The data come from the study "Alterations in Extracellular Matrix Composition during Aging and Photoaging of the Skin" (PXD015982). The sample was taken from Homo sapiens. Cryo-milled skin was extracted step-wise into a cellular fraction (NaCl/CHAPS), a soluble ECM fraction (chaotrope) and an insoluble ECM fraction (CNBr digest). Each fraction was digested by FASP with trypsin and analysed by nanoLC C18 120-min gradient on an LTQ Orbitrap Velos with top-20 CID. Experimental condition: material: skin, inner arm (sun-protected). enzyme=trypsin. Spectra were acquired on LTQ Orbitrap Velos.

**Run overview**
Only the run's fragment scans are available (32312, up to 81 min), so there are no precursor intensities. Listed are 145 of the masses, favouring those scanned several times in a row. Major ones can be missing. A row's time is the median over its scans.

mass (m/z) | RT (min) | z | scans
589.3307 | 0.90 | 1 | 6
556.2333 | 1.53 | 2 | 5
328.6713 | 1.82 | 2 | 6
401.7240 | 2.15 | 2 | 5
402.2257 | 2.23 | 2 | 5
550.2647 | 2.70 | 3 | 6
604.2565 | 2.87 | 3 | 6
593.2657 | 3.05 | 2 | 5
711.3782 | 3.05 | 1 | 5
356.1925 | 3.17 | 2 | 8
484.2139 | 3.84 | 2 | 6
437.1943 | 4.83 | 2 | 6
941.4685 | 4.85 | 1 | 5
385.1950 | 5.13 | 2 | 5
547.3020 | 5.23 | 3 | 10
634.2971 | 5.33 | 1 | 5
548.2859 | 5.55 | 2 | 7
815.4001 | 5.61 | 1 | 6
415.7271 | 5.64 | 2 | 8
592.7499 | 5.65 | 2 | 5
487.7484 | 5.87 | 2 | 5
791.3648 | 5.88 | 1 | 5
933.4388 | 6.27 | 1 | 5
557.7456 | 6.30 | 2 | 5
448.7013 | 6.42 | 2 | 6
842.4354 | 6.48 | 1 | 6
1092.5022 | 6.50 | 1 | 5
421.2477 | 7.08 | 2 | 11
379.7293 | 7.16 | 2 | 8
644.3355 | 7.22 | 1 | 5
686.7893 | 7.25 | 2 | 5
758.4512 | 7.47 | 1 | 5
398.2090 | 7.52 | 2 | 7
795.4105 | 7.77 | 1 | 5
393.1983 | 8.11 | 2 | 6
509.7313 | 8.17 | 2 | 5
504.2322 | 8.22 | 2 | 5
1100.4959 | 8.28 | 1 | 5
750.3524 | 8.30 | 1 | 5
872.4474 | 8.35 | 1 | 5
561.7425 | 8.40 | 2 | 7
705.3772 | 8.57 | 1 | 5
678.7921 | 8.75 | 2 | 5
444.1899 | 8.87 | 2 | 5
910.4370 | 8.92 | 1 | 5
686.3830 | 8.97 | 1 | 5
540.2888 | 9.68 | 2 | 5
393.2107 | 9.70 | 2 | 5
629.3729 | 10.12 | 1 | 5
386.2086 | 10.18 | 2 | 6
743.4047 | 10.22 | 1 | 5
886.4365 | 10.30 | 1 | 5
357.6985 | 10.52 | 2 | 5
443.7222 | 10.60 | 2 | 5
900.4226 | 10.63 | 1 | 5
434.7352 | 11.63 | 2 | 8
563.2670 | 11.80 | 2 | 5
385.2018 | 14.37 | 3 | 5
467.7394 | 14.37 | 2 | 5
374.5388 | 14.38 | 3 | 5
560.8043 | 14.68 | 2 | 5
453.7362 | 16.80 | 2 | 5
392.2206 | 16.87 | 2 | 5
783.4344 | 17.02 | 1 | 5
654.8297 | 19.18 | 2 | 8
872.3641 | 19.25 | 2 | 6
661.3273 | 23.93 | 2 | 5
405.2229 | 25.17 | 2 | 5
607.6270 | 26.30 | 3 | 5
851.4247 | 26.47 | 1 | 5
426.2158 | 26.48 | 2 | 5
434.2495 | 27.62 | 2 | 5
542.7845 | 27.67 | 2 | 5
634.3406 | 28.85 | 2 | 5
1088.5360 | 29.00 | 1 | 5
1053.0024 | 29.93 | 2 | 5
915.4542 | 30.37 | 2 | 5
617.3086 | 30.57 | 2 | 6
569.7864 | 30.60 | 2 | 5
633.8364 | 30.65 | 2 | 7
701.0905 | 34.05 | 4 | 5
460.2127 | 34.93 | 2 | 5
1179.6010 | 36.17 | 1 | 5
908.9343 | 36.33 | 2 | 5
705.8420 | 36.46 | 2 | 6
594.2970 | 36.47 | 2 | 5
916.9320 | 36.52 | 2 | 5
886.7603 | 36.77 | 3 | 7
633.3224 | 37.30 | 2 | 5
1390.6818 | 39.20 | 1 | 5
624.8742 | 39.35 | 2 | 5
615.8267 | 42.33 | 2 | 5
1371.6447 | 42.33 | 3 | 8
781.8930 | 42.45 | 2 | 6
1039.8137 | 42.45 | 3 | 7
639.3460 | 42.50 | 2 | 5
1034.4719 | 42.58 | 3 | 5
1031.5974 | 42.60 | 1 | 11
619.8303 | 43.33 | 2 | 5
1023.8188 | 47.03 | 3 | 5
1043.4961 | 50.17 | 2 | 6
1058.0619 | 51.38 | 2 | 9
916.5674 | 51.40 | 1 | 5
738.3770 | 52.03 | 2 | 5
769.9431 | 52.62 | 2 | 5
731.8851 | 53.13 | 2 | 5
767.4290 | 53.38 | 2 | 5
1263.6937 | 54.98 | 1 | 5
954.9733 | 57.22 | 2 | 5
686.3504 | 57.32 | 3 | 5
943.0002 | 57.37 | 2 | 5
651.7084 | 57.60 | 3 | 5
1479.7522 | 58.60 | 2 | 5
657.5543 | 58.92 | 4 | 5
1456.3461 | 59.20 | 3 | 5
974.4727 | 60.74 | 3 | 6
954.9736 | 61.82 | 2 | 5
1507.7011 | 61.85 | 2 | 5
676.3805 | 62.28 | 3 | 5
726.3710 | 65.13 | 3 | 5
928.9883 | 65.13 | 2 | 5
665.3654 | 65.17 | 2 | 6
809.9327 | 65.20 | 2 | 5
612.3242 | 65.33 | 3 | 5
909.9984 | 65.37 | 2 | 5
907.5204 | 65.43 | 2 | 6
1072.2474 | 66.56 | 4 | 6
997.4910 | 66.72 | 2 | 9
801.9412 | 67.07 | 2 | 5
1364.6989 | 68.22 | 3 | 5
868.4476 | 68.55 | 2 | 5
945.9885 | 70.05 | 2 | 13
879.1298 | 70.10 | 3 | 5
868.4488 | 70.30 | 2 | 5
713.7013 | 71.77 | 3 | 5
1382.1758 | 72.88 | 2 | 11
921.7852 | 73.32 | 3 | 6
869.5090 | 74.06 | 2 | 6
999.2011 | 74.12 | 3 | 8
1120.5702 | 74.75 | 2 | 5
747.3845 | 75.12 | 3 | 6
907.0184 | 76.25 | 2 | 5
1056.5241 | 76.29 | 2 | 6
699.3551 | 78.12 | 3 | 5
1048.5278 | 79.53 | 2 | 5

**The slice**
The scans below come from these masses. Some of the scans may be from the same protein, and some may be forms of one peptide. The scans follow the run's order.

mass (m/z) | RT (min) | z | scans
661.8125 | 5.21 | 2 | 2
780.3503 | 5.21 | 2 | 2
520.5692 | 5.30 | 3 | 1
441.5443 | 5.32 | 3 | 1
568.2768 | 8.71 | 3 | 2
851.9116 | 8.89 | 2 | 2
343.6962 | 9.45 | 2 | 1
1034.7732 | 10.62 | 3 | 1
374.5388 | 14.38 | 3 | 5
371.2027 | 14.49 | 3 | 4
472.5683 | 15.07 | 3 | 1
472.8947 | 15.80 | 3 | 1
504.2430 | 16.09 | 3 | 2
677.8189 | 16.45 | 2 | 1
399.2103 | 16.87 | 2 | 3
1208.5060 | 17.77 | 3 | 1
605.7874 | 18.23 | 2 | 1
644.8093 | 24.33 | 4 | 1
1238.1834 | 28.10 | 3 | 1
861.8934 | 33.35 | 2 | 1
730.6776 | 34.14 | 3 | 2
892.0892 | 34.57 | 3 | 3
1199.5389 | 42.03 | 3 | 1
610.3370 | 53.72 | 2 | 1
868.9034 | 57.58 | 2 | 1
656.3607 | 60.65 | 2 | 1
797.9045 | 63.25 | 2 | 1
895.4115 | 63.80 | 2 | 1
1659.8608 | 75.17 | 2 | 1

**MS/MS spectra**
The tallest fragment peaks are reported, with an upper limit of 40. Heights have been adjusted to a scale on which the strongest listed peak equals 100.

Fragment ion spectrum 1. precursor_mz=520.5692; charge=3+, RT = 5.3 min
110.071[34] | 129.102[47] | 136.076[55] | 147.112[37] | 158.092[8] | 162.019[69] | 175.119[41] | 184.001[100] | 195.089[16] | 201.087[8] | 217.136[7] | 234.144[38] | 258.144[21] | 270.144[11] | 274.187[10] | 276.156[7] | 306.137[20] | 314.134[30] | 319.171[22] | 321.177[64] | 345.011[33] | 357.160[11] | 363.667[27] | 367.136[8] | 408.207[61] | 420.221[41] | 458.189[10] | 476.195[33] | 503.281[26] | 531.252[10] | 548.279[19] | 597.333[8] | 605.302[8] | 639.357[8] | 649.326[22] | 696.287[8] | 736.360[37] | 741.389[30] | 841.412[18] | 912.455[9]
Sequences that fit:
#1 HGHSGYGQSTQTGSR, high, 99%
Matched peaks: 175.12 is y1; 319.17 is y3; 420.22 is y4; 548.28 is y5; 649.33 is y6; 736.36 is y7; 195.09 is b2; 476.20 is b5; 696.29 is b7; 158.09 is y1-NH3; 531.25 is y5-NH3; 314.13 is b3-H2O; 201.09 is b4-H2O(2+); 458.19 is b5-H2O; 110.07 is H immonium; 136.08 is Y immonium

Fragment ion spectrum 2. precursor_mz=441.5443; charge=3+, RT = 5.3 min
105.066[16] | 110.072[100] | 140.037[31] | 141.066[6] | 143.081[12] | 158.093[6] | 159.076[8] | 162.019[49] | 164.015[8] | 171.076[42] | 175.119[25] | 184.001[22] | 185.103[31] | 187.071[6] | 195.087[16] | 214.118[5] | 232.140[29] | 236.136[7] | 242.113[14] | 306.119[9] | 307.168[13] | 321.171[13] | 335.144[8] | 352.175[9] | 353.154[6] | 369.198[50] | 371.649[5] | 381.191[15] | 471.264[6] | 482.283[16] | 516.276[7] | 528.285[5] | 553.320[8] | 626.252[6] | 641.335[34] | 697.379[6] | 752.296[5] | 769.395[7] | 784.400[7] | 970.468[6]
Sequences that fit:
#1 SQHGESGSAIHGR, high, 99%
Matched peaks: 175.12 is y1; 232.14 is y2; 369.20 is y3; 185.10 is y3(2+); 482.28 is y4; 553.32 is y5; 697.38 is y7; 784.40 is y8; 970.47 is y10; 353.15 is b3; 626.25 is b6; 158.09 is y1-NH3; 352.18 is y3-NH3; 335.14 is b3-H2O; 752.30 is b8-H2O; 141.07 is int(SA-H2O); 159.08 is int(SA); 187.07 is int(GE); 195.09 is int(HG); 110.07 is H immonium

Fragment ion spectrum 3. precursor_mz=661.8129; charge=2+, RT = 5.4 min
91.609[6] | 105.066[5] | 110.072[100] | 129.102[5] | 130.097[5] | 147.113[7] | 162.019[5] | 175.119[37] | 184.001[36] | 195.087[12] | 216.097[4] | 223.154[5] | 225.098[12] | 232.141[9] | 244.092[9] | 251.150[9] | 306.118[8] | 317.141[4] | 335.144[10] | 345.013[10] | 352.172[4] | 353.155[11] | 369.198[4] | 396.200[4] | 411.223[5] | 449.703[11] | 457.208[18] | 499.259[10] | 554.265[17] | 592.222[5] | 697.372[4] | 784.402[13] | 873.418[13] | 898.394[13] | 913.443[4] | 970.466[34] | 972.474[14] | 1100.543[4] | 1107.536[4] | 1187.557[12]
Same neutral mass as scan 2, in a different charge state and at about the same time. Recurring here: that scan's b3, y1, y2, y3, y7, y8 and y10.
Sequences that fit:
#1 SQHGESGSAIHGR, high, 99%
Matched peaks: 175.12 is y1; 232.14 is y2; 369.20 is y3; 697.37 is y7; 784.40 is y8; 913.44 is y9; 970.47 is y10; 554.27 is y11(2+); 216.10 is b2; 353.16 is b3; 352.17 is y3-NH3; 335.14 is b3-H2O; 195.09 is int(HG); 223.15 is int(IH-CO); 251.15 is int(IH); 110.07 is H immonium

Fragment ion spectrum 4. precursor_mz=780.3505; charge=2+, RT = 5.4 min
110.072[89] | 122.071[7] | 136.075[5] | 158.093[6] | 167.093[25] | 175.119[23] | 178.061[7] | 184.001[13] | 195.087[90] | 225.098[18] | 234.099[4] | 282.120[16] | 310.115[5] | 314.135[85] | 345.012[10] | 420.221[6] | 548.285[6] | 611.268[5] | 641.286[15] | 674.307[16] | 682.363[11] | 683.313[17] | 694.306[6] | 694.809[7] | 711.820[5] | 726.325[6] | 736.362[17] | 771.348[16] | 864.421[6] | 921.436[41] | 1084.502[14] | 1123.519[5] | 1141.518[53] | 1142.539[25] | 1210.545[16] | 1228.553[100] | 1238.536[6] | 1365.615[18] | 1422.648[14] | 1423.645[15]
The same neutral mass as scan 1, in a different charge state and at about the same time. The peaks in common include that scan's b2, y1, y4, y5 and y7.
Sequences that fit:
#1 HGHSGYGQSTQTGSR, high, 99%
Matched peaks: 175.12 is y1; 420.22 is y4; 548.29 is y5; 736.36 is y7; 864.42 is y8; 921.44 is y9; 1084.50 is y10; 1141.52 is y11; 1228.55 is y12; 1365.62 is y13; 683.31 is y13(2+); 1422.65 is y14; 711.82 is y14(2+); 195.09 is b2; 158.09 is y1-NH3; 1123.52 is y11-H2O; 1210.55 is y12-H2O; 674.31 is y13-H2O(2+); 314.14 is b3-H2O; 167.09 is a2; 771.35 is precursor-H2O(2+); 225.10 is int(HS); 282.12 is int(GHS); 110.07 is H immonium; 136.08 is Y immonium; 1423.65 is y14+i

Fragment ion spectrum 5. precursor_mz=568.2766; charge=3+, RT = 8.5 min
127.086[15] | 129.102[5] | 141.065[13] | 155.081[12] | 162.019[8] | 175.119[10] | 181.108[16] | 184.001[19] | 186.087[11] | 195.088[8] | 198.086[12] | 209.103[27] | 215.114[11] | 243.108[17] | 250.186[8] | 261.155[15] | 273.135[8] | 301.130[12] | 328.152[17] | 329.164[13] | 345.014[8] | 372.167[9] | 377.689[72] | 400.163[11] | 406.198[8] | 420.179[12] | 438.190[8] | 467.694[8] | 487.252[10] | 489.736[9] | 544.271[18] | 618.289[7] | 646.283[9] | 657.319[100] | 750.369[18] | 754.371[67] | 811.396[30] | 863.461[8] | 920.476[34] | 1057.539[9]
Sequences that fit:
#1 HAHYHHGLTTQTGSR, fairly high, 90%
Matched peaks: 175.12 is y1; 750.37 is y7; 863.46 is y8; 920.48 is y9; 1057.54 is y10; 209.10 is b2; 646.28 is b5; 328.15 is b3-H2O; 181.11 is a2; 618.29 is a5; 372.17 is int(AHY); 438.19 is int(HYH)

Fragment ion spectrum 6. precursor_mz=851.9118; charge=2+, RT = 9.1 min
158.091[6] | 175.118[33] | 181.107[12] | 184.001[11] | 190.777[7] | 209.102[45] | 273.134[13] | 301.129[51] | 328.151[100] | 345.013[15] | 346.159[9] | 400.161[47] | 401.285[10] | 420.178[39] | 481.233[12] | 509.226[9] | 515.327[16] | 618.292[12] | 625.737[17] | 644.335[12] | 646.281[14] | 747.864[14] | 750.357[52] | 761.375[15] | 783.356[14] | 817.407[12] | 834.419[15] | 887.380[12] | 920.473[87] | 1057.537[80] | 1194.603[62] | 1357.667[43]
The same neutral mass as scan 5, in a different charge state. The peaks in common include that scan's b2, b5, y1, y9 and y10.
Sequences that fit:
#1 HAHYHHGLTTQTGSR, fairly high, 90%
Matched peaks: 175.12 is y1; 920.47 is y9; 1057.54 is y10; 1194.60 is y11; 1357.67 is y12; 747.86 is y13(2+); 209.10 is b2; 346.16 is b3; 509.23 is b4; 646.28 is b5; 783.36 is b6; 158.09 is y1-NH3; 328.15 is b3-H2O; 181.11 is a2; 481.23 is a4; 618.29 is a5; 273.13 is int(HY-CO); 301.13 is int(HY)

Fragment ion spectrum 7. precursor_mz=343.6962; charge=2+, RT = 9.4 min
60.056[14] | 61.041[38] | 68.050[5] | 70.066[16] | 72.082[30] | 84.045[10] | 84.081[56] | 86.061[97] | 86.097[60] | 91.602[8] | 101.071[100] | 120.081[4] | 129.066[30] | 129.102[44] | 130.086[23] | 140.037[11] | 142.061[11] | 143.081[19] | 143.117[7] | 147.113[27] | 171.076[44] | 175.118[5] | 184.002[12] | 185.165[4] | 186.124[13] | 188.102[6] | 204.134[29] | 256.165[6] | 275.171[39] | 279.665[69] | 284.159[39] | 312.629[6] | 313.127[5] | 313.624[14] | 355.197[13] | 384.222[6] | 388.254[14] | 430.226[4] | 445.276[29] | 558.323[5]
Sequences that fit:
#1 GAP[+15.9949]GLAGK, fairly high, 90%
Matched peaks: 147.11 is y1; 204.13 is y2; 275.17 is y3; 388.25 is y4; 445.28 is y5; 558.32 is y6; 279.67 is y6(2+); 129.07 is b2; 129.10 is y1-H2O; 130.09 is y1-NH3; 186.12 is y2-H2O; 101.07 is a2; 143.08 is int(P[+15.9949]G-CO); 171.08 is int(P[+15.9949]G); 284.16 is int(P[+15.9949]GL); 355.20 is int(AP[+15.9949]GL); 70.07 is P immonium; 84.08 is K-NH3 immonium; 86.10 is L/I immonium

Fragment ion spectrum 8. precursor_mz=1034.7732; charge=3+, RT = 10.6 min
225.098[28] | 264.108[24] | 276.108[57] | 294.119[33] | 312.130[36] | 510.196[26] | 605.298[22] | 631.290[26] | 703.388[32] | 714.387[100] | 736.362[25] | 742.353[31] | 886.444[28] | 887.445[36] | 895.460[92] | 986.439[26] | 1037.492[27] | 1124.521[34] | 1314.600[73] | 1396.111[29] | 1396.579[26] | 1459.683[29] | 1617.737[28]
Sequences that fit:
#1 SSHSESSDSEVHSEASPTHSGHTHSQAGSR, fairly high, 90%
Matched peaks: 605.30 is y6; 742.35 is y7; 1037.49 is y10; 1124.52 is y11; 631.29 is y12(2+); 1459.68 is y14; 1617.74 is y16; 1396.11 is y27(2+); 312.13 is b3; 294.12 is b3-H2O; 510.20 is b5-H2O

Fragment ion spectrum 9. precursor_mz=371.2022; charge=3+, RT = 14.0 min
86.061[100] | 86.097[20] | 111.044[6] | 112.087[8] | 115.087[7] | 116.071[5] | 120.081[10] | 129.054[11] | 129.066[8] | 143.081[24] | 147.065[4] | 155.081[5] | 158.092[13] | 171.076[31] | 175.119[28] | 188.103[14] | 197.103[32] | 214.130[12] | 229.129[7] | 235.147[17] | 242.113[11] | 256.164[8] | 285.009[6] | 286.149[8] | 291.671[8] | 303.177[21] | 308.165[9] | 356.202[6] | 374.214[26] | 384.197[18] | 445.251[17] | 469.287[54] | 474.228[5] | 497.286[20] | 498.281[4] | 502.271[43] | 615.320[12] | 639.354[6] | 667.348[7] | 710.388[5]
Sequences that fit:
#1 GRP[+15.9949]GLP[+15.9949]GAAGAR, medium, 75%
Matched peaks: 175.12 is y1; 303.18 is y3; 374.21 is y4; 445.25 is y5; 502.27 is y6; 615.32 is y7; 308.17 is y7(2+); 214.13 is b2; 384.20 is b4; 497.29 is b5; 667.35 is b7; 158.09 is y1-NH3; 229.13 is y2-NH3; 286.15 is y3-NH3; 356.20 is y4-H2O; 197.10 is b2-NH3; 469.29 is a5; 639.35 is a7; 115.09 is int(AA-CO); 129.07 is int(GA); 143.08 is int(AA); 171.08 is int(P[+15.9949]G); 242.11 is int(P[+15.9949]GA); 86.10 is L/I immonium; 112.09 is R-NH3 immonium

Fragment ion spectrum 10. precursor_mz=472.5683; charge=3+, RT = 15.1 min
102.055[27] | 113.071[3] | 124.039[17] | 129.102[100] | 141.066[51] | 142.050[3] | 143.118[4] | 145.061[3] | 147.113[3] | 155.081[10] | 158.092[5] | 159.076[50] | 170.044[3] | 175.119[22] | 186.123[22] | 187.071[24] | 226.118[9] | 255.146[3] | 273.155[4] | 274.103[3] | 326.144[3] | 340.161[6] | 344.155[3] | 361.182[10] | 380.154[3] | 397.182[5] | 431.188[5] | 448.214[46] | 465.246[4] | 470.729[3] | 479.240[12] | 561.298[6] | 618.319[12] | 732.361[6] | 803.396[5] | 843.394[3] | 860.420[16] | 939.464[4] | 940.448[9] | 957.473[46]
Sequences that fit:
#1 GESGKPGANGLSGER, high, 99%
Matched peaks: 175.12 is y1; 361.18 is y3; 448.21 is y4; 561.30 is y5; 618.32 is y6; 732.36 is y7; 803.40 is y8; 860.42 is y9; 957.47 is y10; 479.24 is y10(2+); 187.07 is b2; 274.10 is b3; 158.09 is y1-NH3; 344.16 is y3-NH3; 431.19 is y4-NH3; 843.39 is y9-NH3; 939.46 is y10-H2O; 940.45 is y10-NH3; 470.73 is y10-NH3(2+); 159.08 is a2; 145.06 is int(SG); 155.08 is int(PG); 186.12 is int(GK); 226.12 is int(PGA); 255.15 is int(SGK-H2O); 273.16 is int(SGK); 340.16 is int(PGAN); 397.18 is int(PGANG); 102.06 is E immonium

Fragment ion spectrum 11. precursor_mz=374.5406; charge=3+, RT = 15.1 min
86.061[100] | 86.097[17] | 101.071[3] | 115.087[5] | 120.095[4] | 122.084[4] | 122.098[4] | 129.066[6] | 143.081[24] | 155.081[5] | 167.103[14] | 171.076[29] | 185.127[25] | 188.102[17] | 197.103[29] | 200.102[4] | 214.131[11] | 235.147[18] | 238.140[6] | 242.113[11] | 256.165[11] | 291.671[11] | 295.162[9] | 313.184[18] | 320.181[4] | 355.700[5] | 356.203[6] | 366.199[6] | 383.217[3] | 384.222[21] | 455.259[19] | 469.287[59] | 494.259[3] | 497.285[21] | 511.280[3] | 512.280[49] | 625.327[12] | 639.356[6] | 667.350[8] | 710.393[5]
Sequences that fit: no reliable match

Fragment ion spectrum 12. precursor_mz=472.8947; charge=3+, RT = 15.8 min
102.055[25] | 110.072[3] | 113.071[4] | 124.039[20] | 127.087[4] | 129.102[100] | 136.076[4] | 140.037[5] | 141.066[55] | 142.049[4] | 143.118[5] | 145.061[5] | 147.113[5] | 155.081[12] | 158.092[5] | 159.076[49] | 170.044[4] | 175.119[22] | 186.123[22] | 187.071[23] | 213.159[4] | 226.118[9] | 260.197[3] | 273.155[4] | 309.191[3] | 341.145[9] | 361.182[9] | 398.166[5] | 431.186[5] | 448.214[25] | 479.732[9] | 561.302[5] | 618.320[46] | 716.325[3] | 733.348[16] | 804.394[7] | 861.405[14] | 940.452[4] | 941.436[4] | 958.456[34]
Relative to scan 10, the neutral mass is about 0.98 Da heavier. Recurring here: that scan's b2, y1, y3, y4, y5 and y6. Moved by the same mass, divided by the ion's charge: scan 10's y7 to 733.35, y9 to 861.41, y10 to 958.46, y10(2+) to 479.73.
Sequences that fit:
#1 GESGKPGAN[+0.9840]GLSGER, high, 99%
Matched peaks: 175.12 is y1; 361.18 is y3; 448.21 is y4; 561.30 is y5; 618.32 is y6; 733.35 is y7; 861.41 is y9; 958.46 is y10; 479.73 is y10(2+); 187.07 is b2; 158.09 is y1-NH3; 431.19 is y4-NH3; 716.33 is y7-NH3; 940.45 is y10-H2O; 941.44 is y10-NH3; 159.08 is a2; 127.09 is int(PG-CO); 145.06 is int(SG); 155.08 is int(PG); 186.12 is int(GK); 226.12 is int(PGA); 273.16 is int(SGK); 341.15 is int(PGAN[+0.9840]); 398.17 is int(PGAN[+0.9840]G); 102.06 is E immonium

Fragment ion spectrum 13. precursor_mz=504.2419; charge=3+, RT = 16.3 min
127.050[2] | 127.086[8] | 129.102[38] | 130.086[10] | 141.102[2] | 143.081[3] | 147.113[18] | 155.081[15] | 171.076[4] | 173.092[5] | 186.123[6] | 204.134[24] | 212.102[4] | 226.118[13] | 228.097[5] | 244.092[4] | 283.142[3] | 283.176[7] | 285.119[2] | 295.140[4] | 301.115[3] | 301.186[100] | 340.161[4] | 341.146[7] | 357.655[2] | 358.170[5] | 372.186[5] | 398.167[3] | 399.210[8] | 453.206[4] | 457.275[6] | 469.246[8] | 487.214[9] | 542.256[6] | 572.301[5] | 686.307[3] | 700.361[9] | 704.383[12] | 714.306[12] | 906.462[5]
Sequences that fit:
#1 GDKGEP[+15.9949]GGPGADGVPGK, medium, 70%
Matched peaks: 147.11 is y1; 204.13 is y2; 301.19 is y3; 457.28 is y5; 572.30 is y6; 700.36 is y8; 399.21 is y9(2+); 358.17 is b4; 487.21 is b5; 714.31 is b8; 357.66 is b8(2+); 129.10 is y1-H2O; 130.09 is y1-NH3; 186.12 is y2-H2O; 283.18 is y3-H2O; 283.14 is b3-H2O; 340.16 is b4-H2O; 341.15 is b4-NH3; 171.08 is b4-NH3(2+); 686.31 is a8; 127.09 is int(GP-CO); 155.08 is int(GP); 212.10 is int(GGP); 226.12 is int(PGA); 228.10 is int(P[+15.9949]GG); 244.09 is int(GAD); 301.12 is int(GADG); 398.17 is int(PGADG); 453.21 is int(P[+15.9949]GGPGA)

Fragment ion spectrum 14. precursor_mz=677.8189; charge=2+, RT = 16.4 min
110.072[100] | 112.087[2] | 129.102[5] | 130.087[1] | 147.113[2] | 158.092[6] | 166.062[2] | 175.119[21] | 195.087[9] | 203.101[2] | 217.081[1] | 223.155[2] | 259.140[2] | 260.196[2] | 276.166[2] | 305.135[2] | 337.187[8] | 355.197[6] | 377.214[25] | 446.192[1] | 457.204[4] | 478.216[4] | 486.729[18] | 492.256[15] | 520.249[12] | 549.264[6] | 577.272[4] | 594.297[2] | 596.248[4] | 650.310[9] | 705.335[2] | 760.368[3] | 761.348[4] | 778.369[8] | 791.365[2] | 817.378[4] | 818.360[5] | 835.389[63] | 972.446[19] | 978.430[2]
Sequences that fit:
#1 [-17.0265]-QGTIHGQTGDTTR, high, 99%
Matched peaks: 175.12 is y1; 276.17 is y2; 377.21 is y3; 549.26 is y5; 650.31 is y6; 778.37 is y7; 835.39 is y8; 972.45 is y9; 486.73 is y9(2+); 520.25 is b5; 577.27 is b6; 705.34 is b7; 978.43 is b10; 158.09 is y1-NH3; 259.14 is y2-NH3; 761.35 is y7-NH3; 817.38 is y8-H2O; 818.36 is y8-NH3; 478.22 is y9-NH3(2+); 492.26 is a5; 195.09 is int(HG); 203.10 is int(TT); 217.08 is int(DT); 110.07 is H immonium; 112.09 is R-NH3 immonium

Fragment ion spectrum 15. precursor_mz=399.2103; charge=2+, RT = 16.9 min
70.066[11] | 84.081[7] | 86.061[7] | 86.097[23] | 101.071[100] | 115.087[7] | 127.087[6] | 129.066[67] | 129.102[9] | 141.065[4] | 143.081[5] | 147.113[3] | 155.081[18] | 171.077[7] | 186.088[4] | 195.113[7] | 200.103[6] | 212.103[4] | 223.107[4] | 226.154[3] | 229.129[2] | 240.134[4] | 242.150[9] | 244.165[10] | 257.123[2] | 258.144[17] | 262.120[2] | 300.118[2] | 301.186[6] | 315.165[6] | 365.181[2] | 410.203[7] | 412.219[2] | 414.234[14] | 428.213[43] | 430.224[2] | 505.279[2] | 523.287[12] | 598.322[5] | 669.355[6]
Sequences that fit:
#1 GAPAAEPGK, fairly high, 85%
#2 GAPAAEGPK, very low, 5%
Matched peaks (best match): 147.11 is y1; 301.19 is y3; 669.36 is y7; 129.07 is b2; 129.10 is y1-H2O; 412.22 is y4-H2O; 101.07 is a2; 115.09 is int(AA-CO); 127.09 is int(PG-CO); 143.08 is int(AA); 155.08 is int(PG); 240.13 is int(APA); 70.07 is P immonium; 84.08 is K-NH3 immonium

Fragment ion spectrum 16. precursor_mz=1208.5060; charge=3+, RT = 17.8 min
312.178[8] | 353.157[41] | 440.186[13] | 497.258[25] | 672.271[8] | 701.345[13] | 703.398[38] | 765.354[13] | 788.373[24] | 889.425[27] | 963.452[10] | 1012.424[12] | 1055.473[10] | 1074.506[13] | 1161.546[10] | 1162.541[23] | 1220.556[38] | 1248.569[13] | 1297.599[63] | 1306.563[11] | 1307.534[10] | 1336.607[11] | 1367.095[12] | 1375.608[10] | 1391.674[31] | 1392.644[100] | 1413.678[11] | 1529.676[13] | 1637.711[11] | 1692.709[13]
Sequences that fit:
#1 SHQSSYGQHGSGSSQSSGYGQHGSSSGQTSGFGQHR, fairly high, 90%
Matched peaks: 312.18 is y2; 497.26 is y4; 701.35 is y6; 788.37 is y7; 889.43 is y8; 1074.51 is y10; 1161.55 is y11; 1248.57 is y12; 1392.64 is y14; 1529.68 is y15; 765.35 is y15(2+); 1306.56 is y27(2+); 353.16 is b3; 440.19 is b4; 1012.42 is b9; 1375.61 is y14-NH3; 672.27 is b6-H2O

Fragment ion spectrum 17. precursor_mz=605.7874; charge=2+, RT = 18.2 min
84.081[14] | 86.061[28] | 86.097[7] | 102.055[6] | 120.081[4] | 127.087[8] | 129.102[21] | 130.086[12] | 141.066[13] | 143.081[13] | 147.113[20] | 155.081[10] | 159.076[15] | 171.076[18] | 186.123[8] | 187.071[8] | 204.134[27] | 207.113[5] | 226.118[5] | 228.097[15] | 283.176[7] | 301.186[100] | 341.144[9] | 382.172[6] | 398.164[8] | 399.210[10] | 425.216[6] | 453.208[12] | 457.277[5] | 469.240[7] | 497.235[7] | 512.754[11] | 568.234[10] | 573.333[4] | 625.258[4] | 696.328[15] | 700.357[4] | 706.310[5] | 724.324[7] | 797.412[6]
Sequences that fit:
#1 GEP[+15.9949]GGPGADGVPGK, low, 60%
Matched peaks: 147.11 is y1; 204.13 is y2; 301.19 is y3; 457.28 is y5; 700.36 is y8; 797.41 is y9; 399.21 is y9(2+); 512.75 is y12(2+); 187.07 is b2; 568.23 is b7; 129.10 is y1-H2O; 130.09 is y1-NH3; 186.12 is y2-H2O; 283.18 is y3-H2O; 159.08 is a2; 127.09 is int(GP-CO); 143.08 is int(P[+15.9949]G-CO); 155.08 is int(GP); 171.08 is int(P[+15.9949]G); 226.12 is int(PGA); 228.10 is int(P[+15.9949]GG); 341.14 is int(PGAD); 382.17 is int(P[+15.9949]GGPG); 398.16 is int(PGADG); 453.21 is int(P[+15.9949]GGPGA); 497.24 is int(PGADGV); 84.08 is K-NH3 immonium; 102.06 is E immonium

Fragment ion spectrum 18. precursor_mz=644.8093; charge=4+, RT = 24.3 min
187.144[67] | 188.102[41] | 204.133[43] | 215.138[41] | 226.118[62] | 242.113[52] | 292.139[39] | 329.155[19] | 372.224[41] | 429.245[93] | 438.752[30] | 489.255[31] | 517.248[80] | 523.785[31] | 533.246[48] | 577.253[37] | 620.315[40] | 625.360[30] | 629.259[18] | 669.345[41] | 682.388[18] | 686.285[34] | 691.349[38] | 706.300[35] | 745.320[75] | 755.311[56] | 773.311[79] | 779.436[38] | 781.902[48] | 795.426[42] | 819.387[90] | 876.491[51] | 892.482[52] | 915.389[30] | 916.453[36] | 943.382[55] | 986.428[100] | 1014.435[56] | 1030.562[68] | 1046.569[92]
Sequences that fit:
#1 GDRGENGSP[+15.9949]GAPGAPGHP[+15.9949]GPPGPVGPAGK, low, 60%
#2 GDRGENGSP[+15.9949]GAPGAP[+15.9949]GHPGPPGPVGPAGK, very low, 10%
Matched peaks (best match): 204.13 is y2; 372.22 is y4; 429.25 is y5; 625.36 is y7; 682.39 is y8; 779.44 is y9; 876.49 is y10; 438.75 is y10(2+); 1046.57 is y12; 523.79 is y12(2+); 669.35 is y15(2+); 489.26 is y17(3+); 781.90 is y18(2+); 329.16 is b3; 629.26 is b6; 686.29 is b7; 773.31 is b8; 943.38 is b10; 1014.44 is b11; 755.31 is b8-H2O; 745.32 is a8; 915.39 is a10; 986.43 is a11; 226.12 is int(GAP); 242.11 is int(P[+15.9949]GA); 292.14 is int(PGH); 517.25 is int(PGAPGH)

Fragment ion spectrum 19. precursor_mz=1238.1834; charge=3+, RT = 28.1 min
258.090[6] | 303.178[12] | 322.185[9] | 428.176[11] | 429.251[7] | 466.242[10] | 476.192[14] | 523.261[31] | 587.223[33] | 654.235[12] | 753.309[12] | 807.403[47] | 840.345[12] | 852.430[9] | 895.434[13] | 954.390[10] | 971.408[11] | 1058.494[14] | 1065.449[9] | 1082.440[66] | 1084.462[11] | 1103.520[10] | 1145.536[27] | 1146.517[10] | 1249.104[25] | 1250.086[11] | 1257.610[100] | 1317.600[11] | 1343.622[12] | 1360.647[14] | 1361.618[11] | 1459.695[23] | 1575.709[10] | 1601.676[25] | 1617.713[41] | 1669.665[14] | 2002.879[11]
Sequences that fit:
#1 GGQGHGC[+57.0215]VSGGQPSGC[+57.0215]GQPESNPC[+57.0215]SQSYSQR[+0.9840]GYGAR, fairly high, 90%
Matched peaks: 303.18 is y3; 466.24 is y4; 523.26 is y5; 895.43 is y8; 1058.49 is y9; 1145.54 is y10; 1360.65 is y12; 1617.71 is y14; 654.24 is b7; 753.31 is b8; 840.35 is b9; 954.39 is b11; 1082.44 is b12; 1343.62 is y12-NH3; 1601.68 is y30-NH3(2+); 476.19 is b6-H2O; 258.09 is int(PC[+57.0215]); 428.18 is int(PESN); 587.22 is int(PSGC[+57.0215]GQ)

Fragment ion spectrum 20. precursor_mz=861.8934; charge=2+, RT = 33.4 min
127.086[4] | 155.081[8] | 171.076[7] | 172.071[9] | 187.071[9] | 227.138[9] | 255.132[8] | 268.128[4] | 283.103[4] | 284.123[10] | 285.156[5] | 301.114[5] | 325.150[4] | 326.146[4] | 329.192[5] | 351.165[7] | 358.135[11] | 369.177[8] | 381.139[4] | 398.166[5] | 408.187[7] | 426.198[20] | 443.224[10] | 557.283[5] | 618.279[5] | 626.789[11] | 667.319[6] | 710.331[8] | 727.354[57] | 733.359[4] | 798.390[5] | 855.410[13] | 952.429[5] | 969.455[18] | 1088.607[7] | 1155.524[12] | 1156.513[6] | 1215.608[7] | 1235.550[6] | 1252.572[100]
Sequences that fit:
#1 GENGLPGENGAPGPM[+15.9949]GPR, fairly high, 95%
Matched peaks: 329.19 is y3; 727.35 is y7; 798.39 is y8; 855.41 is y9; 969.46 is y10; 1155.52 is y12; 1252.57 is y13; 626.79 is y13(2+); 187.07 is b2; 301.11 is b3; 358.14 is b4; 710.33 is y7-NH3; 952.43 is y10-NH3; 1235.55 is y13-NH3; 618.28 is y13-NH3(2+); 283.10 is b3-H2O; 127.09 is int(PG-CO); 155.08 is int(PG); 172.07 is int(NG); 284.12 is int(PGE); 285.16 is int(NGL); 398.17 is int(PGEN)

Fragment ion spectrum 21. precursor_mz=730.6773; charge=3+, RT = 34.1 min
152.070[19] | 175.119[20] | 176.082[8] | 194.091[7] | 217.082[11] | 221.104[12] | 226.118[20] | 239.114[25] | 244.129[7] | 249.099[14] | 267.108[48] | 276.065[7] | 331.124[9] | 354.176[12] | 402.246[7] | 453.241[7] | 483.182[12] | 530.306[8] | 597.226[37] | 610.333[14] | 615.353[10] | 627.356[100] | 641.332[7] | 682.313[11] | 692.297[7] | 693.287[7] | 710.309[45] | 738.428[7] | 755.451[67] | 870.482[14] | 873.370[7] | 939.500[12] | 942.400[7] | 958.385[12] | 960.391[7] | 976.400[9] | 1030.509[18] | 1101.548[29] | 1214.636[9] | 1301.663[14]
Sequences that fit: no peptide assigned

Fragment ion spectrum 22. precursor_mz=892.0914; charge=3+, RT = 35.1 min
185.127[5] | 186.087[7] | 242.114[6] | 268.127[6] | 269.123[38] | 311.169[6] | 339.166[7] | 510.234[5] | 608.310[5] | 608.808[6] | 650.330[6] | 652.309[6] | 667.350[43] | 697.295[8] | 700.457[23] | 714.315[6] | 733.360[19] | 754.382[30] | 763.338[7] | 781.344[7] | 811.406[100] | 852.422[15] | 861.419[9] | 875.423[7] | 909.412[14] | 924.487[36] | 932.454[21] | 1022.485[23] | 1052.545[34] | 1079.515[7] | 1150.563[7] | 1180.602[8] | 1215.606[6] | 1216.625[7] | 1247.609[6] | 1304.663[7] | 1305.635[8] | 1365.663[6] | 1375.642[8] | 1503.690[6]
Sequences that fit:
#1 GFP[+15.9949]GNPGAP[+15.9949]GSP[+15.9949]GPAGQQGAIGSP[+15.9949]GPAGPR, very low, 15%
#2 GFPGNP[+15.9949]GAP[+15.9949]GSP[+15.9949]GPAGQQGAIGSP[+15.9949]GPAGPR, very low, 15%
Matched peaks (best match): 667.35 is y7; 754.38 is y8; 811.41 is y9; 924.49 is y10; 1052.55 is y12; 1180.60 is y13; 852.42 is y19(2+); 714.32 is b8; 650.33 is y7-NH3; 697.30 is b8-NH3; 185.13 is int(AI); 186.09 is int(GQ); 242.11 is int(GAP[+15.9949]); 268.13 is int(P[+15.9949]GP); 269.12 is int(GNP); 339.17 is int(PGAP[+15.9949])

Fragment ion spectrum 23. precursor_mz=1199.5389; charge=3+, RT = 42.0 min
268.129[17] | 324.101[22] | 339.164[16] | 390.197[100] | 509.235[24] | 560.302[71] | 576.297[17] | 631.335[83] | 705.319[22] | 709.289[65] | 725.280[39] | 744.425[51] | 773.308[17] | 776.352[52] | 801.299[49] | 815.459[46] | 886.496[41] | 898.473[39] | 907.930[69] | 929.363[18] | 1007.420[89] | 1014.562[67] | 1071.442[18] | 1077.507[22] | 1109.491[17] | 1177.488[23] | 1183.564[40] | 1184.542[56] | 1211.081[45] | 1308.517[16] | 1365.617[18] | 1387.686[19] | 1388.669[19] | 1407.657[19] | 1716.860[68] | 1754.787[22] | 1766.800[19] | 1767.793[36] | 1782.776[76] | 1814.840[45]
Sequences that fit:
#1 GSEGSPGHP[+15.9949]GQP[+15.9949]GPP[+15.9949]GPP[+15.9949]GAP[+15.9949]GPC[+57.0215]C[+57.0215]GGVGAAAIAGIGGEK, very low, 30%
Matched peaks: 390.20 is y4; 560.30 is y6; 631.34 is y7; 744.43 is y8; 815.46 is y9; 886.50 is y10; 1014.56 is y12; 1387.69 is y16; 1814.84 is y20; 907.93 is y20(2+); 709.29 is b8; 1007.42 is b11; 1177.49 is b13; 1782.78 is b20; 268.13 is int(P[+15.9949]GP); 339.16 is int(PP[+15.9949]GA); 509.24 is int(P[+15.9949]GPP[+15.9949]GA)

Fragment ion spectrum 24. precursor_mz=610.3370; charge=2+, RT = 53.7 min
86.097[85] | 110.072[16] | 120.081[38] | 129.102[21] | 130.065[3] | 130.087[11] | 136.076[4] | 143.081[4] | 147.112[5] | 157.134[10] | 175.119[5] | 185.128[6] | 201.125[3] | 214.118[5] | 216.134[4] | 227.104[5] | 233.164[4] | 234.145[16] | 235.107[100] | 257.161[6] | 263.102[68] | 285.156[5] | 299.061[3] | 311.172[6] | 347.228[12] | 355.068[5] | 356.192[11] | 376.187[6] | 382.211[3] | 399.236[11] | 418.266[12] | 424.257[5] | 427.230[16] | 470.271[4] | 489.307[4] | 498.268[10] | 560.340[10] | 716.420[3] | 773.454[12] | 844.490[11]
Sequences that fit:
#1 DFLAGGVAAAISK, high, 99%
Matched peaks: 147.11 is y1; 234.15 is y2; 347.23 is y3; 418.27 is y4; 489.31 is y5; 560.34 is y6; 716.42 is y8; 773.45 is y9; 844.49 is y10; 263.10 is b2; 376.19 is b3; 129.10 is y1-H2O; 130.09 is y1-NH3; 216.13 is y2-H2O; 235.11 is a2; 143.08 is int(AA); 157.13 is int(LA-CO); 185.13 is int(LA); 201.13 is int(IS); 214.12 is int(GGV); 285.16 is int(AGGV); 86.10 is L/I immonium; 120.08 is F immonium

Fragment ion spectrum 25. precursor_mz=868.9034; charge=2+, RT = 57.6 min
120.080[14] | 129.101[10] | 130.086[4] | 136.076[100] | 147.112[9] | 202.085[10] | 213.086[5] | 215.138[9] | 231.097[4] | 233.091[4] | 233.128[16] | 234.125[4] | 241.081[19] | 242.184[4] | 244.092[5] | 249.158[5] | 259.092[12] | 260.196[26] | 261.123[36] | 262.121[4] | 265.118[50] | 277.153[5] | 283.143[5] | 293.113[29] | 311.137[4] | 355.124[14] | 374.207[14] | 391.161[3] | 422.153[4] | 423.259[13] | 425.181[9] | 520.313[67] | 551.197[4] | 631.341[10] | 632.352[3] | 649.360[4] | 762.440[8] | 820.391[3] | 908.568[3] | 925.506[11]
Sequences that fit:
#1 YEEENFYLEPYLK, high, 99%
Matched peaks: 147.11 is y1; 260.20 is y2; 423.26 is y3; 520.31 is y4; 649.36 is y5; 762.44 is y6; 925.51 is y7; 293.11 is b2; 422.15 is b3; 551.20 is b4; 129.10 is y1-H2O; 130.09 is y1-NH3; 242.18 is y2-H2O; 631.34 is y5-H2O; 265.12 is a2; 231.10 is int(EE-CO); 233.13 is int(PY-CO); 241.08 is int(EE-H2O); 244.09 is int(EN); 249.16 is int(YL-CO); 259.09 is int(EE); 261.12 is int(PY); 277.15 is int(YL); 283.14 is int(FY-CO); 311.14 is int(FY); 374.21 is int(PYL); 391.16 is int(ENF); 425.18 is int(NFY); 120.08 is F immonium; 136.08 is Y immonium

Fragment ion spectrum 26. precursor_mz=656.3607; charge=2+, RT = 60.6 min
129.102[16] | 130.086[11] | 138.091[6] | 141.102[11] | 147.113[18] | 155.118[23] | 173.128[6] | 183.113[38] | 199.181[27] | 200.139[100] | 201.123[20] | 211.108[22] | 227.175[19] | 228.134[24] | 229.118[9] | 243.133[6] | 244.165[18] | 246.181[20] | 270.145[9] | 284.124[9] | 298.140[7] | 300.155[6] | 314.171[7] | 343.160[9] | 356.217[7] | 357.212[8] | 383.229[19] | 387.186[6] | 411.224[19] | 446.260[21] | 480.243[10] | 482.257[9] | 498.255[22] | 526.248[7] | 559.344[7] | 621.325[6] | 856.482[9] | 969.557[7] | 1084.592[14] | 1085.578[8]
Sequences that fit:
#1 NLDLD[-18.0106]SIIAEVK, medium, 65%
#2 NLDLDS[-18.0106]IIAEVK, very low, 20%
Matched peaks (best match): 147.11 is y1; 246.18 is y2; 446.26 is y4; 559.34 is y5; 856.48 is y8; 969.56 is y9; 1084.59 is y10; 228.13 is b2; 343.16 is b3; 129.10 is y1-H2O; 130.09 is y1-NH3; 357.21 is y3-H2O; 211.11 is b2-NH3; 200.14 is a2; 173.13 is int(SI-CO); 183.11 is int(SI-H2O); 199.18 is int(II-CO); 201.12 is int(SI); 227.18 is int(II); 229.12 is int(LD); 298.14 is int(LD[-18.0106]S); 300.16 is int(AEV); 314.17 is int(IAE); 411.22 is int(LD[-18.0106]SI)

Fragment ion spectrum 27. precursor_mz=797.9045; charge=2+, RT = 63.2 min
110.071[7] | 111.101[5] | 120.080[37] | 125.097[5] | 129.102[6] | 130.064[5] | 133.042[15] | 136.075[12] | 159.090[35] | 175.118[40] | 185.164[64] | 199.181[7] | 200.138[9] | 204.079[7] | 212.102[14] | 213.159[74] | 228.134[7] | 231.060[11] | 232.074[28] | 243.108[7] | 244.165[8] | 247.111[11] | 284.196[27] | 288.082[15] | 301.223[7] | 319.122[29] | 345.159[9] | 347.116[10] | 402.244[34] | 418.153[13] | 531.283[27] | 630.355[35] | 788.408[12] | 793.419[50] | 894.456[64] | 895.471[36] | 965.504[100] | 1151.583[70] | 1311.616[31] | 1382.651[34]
Sequences that fit:
#1 VLAC[+57.0215]WATYVENLR, high, 99%
Matched peaks: 175.12 is y1; 402.24 is y3; 531.28 is y4; 630.36 is y5; 793.42 is y6; 894.46 is y7; 965.50 is y8; 1151.58 is y9; 1311.62 is y10; 1382.65 is y11; 213.16 is b2; 284.20 is b3; 185.16 is a2; 200.14 is int(NL-CO); 204.08 is int(AC[+57.0215]-CO); 228.13 is int(NL); 232.07 is int(AC[+57.0215]); 319.12 is int(C[+57.0215]W-CO); 345.16 is int(LAC[+57.0215]); 347.12 is int(C[+57.0215]W); 418.15 is int(AC[+57.0215]W); 133.04 is C(cam) immonium; 136.08 is Y immonium; 159.09 is W immonium

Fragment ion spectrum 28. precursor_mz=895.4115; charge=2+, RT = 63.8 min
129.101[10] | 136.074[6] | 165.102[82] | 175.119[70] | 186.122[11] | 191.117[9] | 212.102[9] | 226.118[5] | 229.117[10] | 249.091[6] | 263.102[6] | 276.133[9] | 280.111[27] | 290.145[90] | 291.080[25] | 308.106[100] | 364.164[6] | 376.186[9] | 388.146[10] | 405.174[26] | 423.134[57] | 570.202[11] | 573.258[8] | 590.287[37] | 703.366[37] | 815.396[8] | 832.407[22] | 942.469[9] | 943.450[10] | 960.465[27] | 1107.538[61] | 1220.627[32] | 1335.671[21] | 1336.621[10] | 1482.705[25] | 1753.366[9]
Sequences that fit:
#1 FC[+57.0215]FDLFQEIGKDDR, high, 99%
Matched peaks: 175.12 is y1; 290.15 is y2; 405.17 is y3; 590.29 is y5; 703.37 is y6; 832.41 is y7; 960.47 is y8; 1107.54 is y9; 1220.63 is y10; 1335.67 is y11; 1482.71 is y12; 308.11 is b2; 570.20 is b4; 388.15 is y3-NH3; 573.26 is y5-NH3; 815.40 is y7-NH3; 942.47 is y8-H2O; 943.45 is y8-NH3; 280.11 is a2; 186.12 is int(GK); 229.12 is int(DL); 263.10 is int(FD); 276.13 is int(FQ); 376.19 is int(FDL); 423.13 is int(C[+57.0215]FD)

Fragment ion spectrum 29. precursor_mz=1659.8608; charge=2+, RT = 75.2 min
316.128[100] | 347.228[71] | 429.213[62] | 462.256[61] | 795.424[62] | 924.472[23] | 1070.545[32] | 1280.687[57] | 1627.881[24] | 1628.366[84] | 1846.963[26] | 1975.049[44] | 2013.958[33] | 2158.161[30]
Sequences that fit:
#1 WELLQQM[+15.9949]NVGTRPINLEPIFQGYIDSLK, fairly high, 90%
Matched peaks: 347.23 is y3; 462.26 is y4; 795.42 is y7; 1070.55 is y9; 1280.69 is y11; 316.13 is b2; 429.21 is b3

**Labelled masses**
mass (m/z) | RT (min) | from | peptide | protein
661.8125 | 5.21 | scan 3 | SQHGESGSAIHGR | FLG2
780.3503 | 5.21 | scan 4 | HGHSGYGQSTQTGSR | FLG2
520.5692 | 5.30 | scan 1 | HGHSGYGQSTQTGSR | FLG2
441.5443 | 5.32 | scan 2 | SQHGESGSAIHGR | FLG2
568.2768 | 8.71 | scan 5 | HAHYHHGLTTQTGSR | FLG2
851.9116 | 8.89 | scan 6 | HAHYHHGLTTQTGSR | FLG2
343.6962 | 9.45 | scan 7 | GAP[+15.9949]GLAGK | COL6A2
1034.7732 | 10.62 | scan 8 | SSHSESSDSEVHSEASPTHSGHTHSQAGSR | FLG2
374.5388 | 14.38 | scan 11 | unassigned | -
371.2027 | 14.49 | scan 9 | GRP[+15.9949]GLP[+15.9949]GAAGAR (uncertain) | COL3A1, if the peptide is right
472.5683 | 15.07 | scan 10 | GESGKPGANGLSGER | COL3A1
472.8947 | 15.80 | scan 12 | GESGKPGAN[+0.9840]GLSGER | COL3A1
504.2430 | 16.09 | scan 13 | GDKGEP[+15.9949]GGPGADGVPGK (uncertain) | COL3A1, if the peptide is right
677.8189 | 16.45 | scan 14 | [-17.0265]-QGTIHGQTGDTTR | FLG2
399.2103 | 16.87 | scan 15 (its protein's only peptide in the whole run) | GAPAAEPGK | IKBIP (rests on one peptide)
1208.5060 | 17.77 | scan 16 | SHQSSYGQHGSGSSQSSGYGQHGSSSGQTSGFGQHR | FLG2
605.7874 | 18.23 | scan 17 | GEP[+15.9949]GGPGADGVPGK (uncertain) | COL3A1, if the peptide is right
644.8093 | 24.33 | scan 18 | GDRGENGSP[+15.9949]GAPGAPGHP[+15.9949]GPPGPVGPAGK (uncertain) | COL3A1, if the peptide is right
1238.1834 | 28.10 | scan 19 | GGQGHGC[+57.0215]VSGGQPSGC[+57.0215]GQPESNPC[+57.0215]SQSYSQR[+0.9840]GYGAR | FLG2
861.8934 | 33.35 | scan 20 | GENGLPGENGAPGPM[+15.9949]GPR | COL3A1
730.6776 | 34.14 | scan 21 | unassigned | -
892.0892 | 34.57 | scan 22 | GFP[+15.9949]GNPGAP[+15.9949]GSP[+15.9949]GPAGQQGAIGSP[+15.9949]GPAGPR (only a guess) | COL3A1, if the peptide is right
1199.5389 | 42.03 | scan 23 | GSEGSPGHP[+15.9949]GQP[+15.9949]GPP[+15.9949]GPP[+15.9949]GAP[+15.9949]GPC[+57.0215]C[+57.0215]GGVGAAAIAGIGGEK (only a guess) | COL3A1, if the peptide is right
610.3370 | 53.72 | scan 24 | DFLAGGVAAAISK | SLC25A5
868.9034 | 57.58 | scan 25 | YEEENFYLEPYLK | UQCRB
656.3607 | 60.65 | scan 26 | NLDLD[-18.0106]SIIAEVK (site uncertain) | KRT2 (or a close relative)
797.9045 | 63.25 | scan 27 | VLAC[+57.0215]WATYVENLR | SYNE2
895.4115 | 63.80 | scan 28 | FC[+57.0215]FDLFQEIGKDDR | SERPINB12
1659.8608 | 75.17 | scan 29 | WELLQQM[+15.9949]NVGTRPINLEPIFQGYIDSLK | KRT2 (or a close relative)

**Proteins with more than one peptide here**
- Scans 1, 2, 3, 4, 5, 6, 8, 14, 16 and 19: 7 peptides of Filaggrin-2 (FLG2, Q5D862). These scans cover residues 323-358, 840-875, 1705-1719, 2131-2156, 2178-2207 and 2307-2321 of its 2391 residues.
- Scans 10, 12 and 20: 2 peptides of Collagen alpha-1(III) chain (COL3A1, P02461). These scans cover residues 285-302 and 978-992 of its 1466 residues. Scans 9, 13, 17, 18, 22 and 23 may belong here too.
- Scans 26 and 29: 2 peptides of Keratin, type II cytoskeletal 2 epidermal (KRT2, P35908). These scans cover residues 210-237 and 342-353 of its 639 residues. 1 of the peptides could also come from a close relative.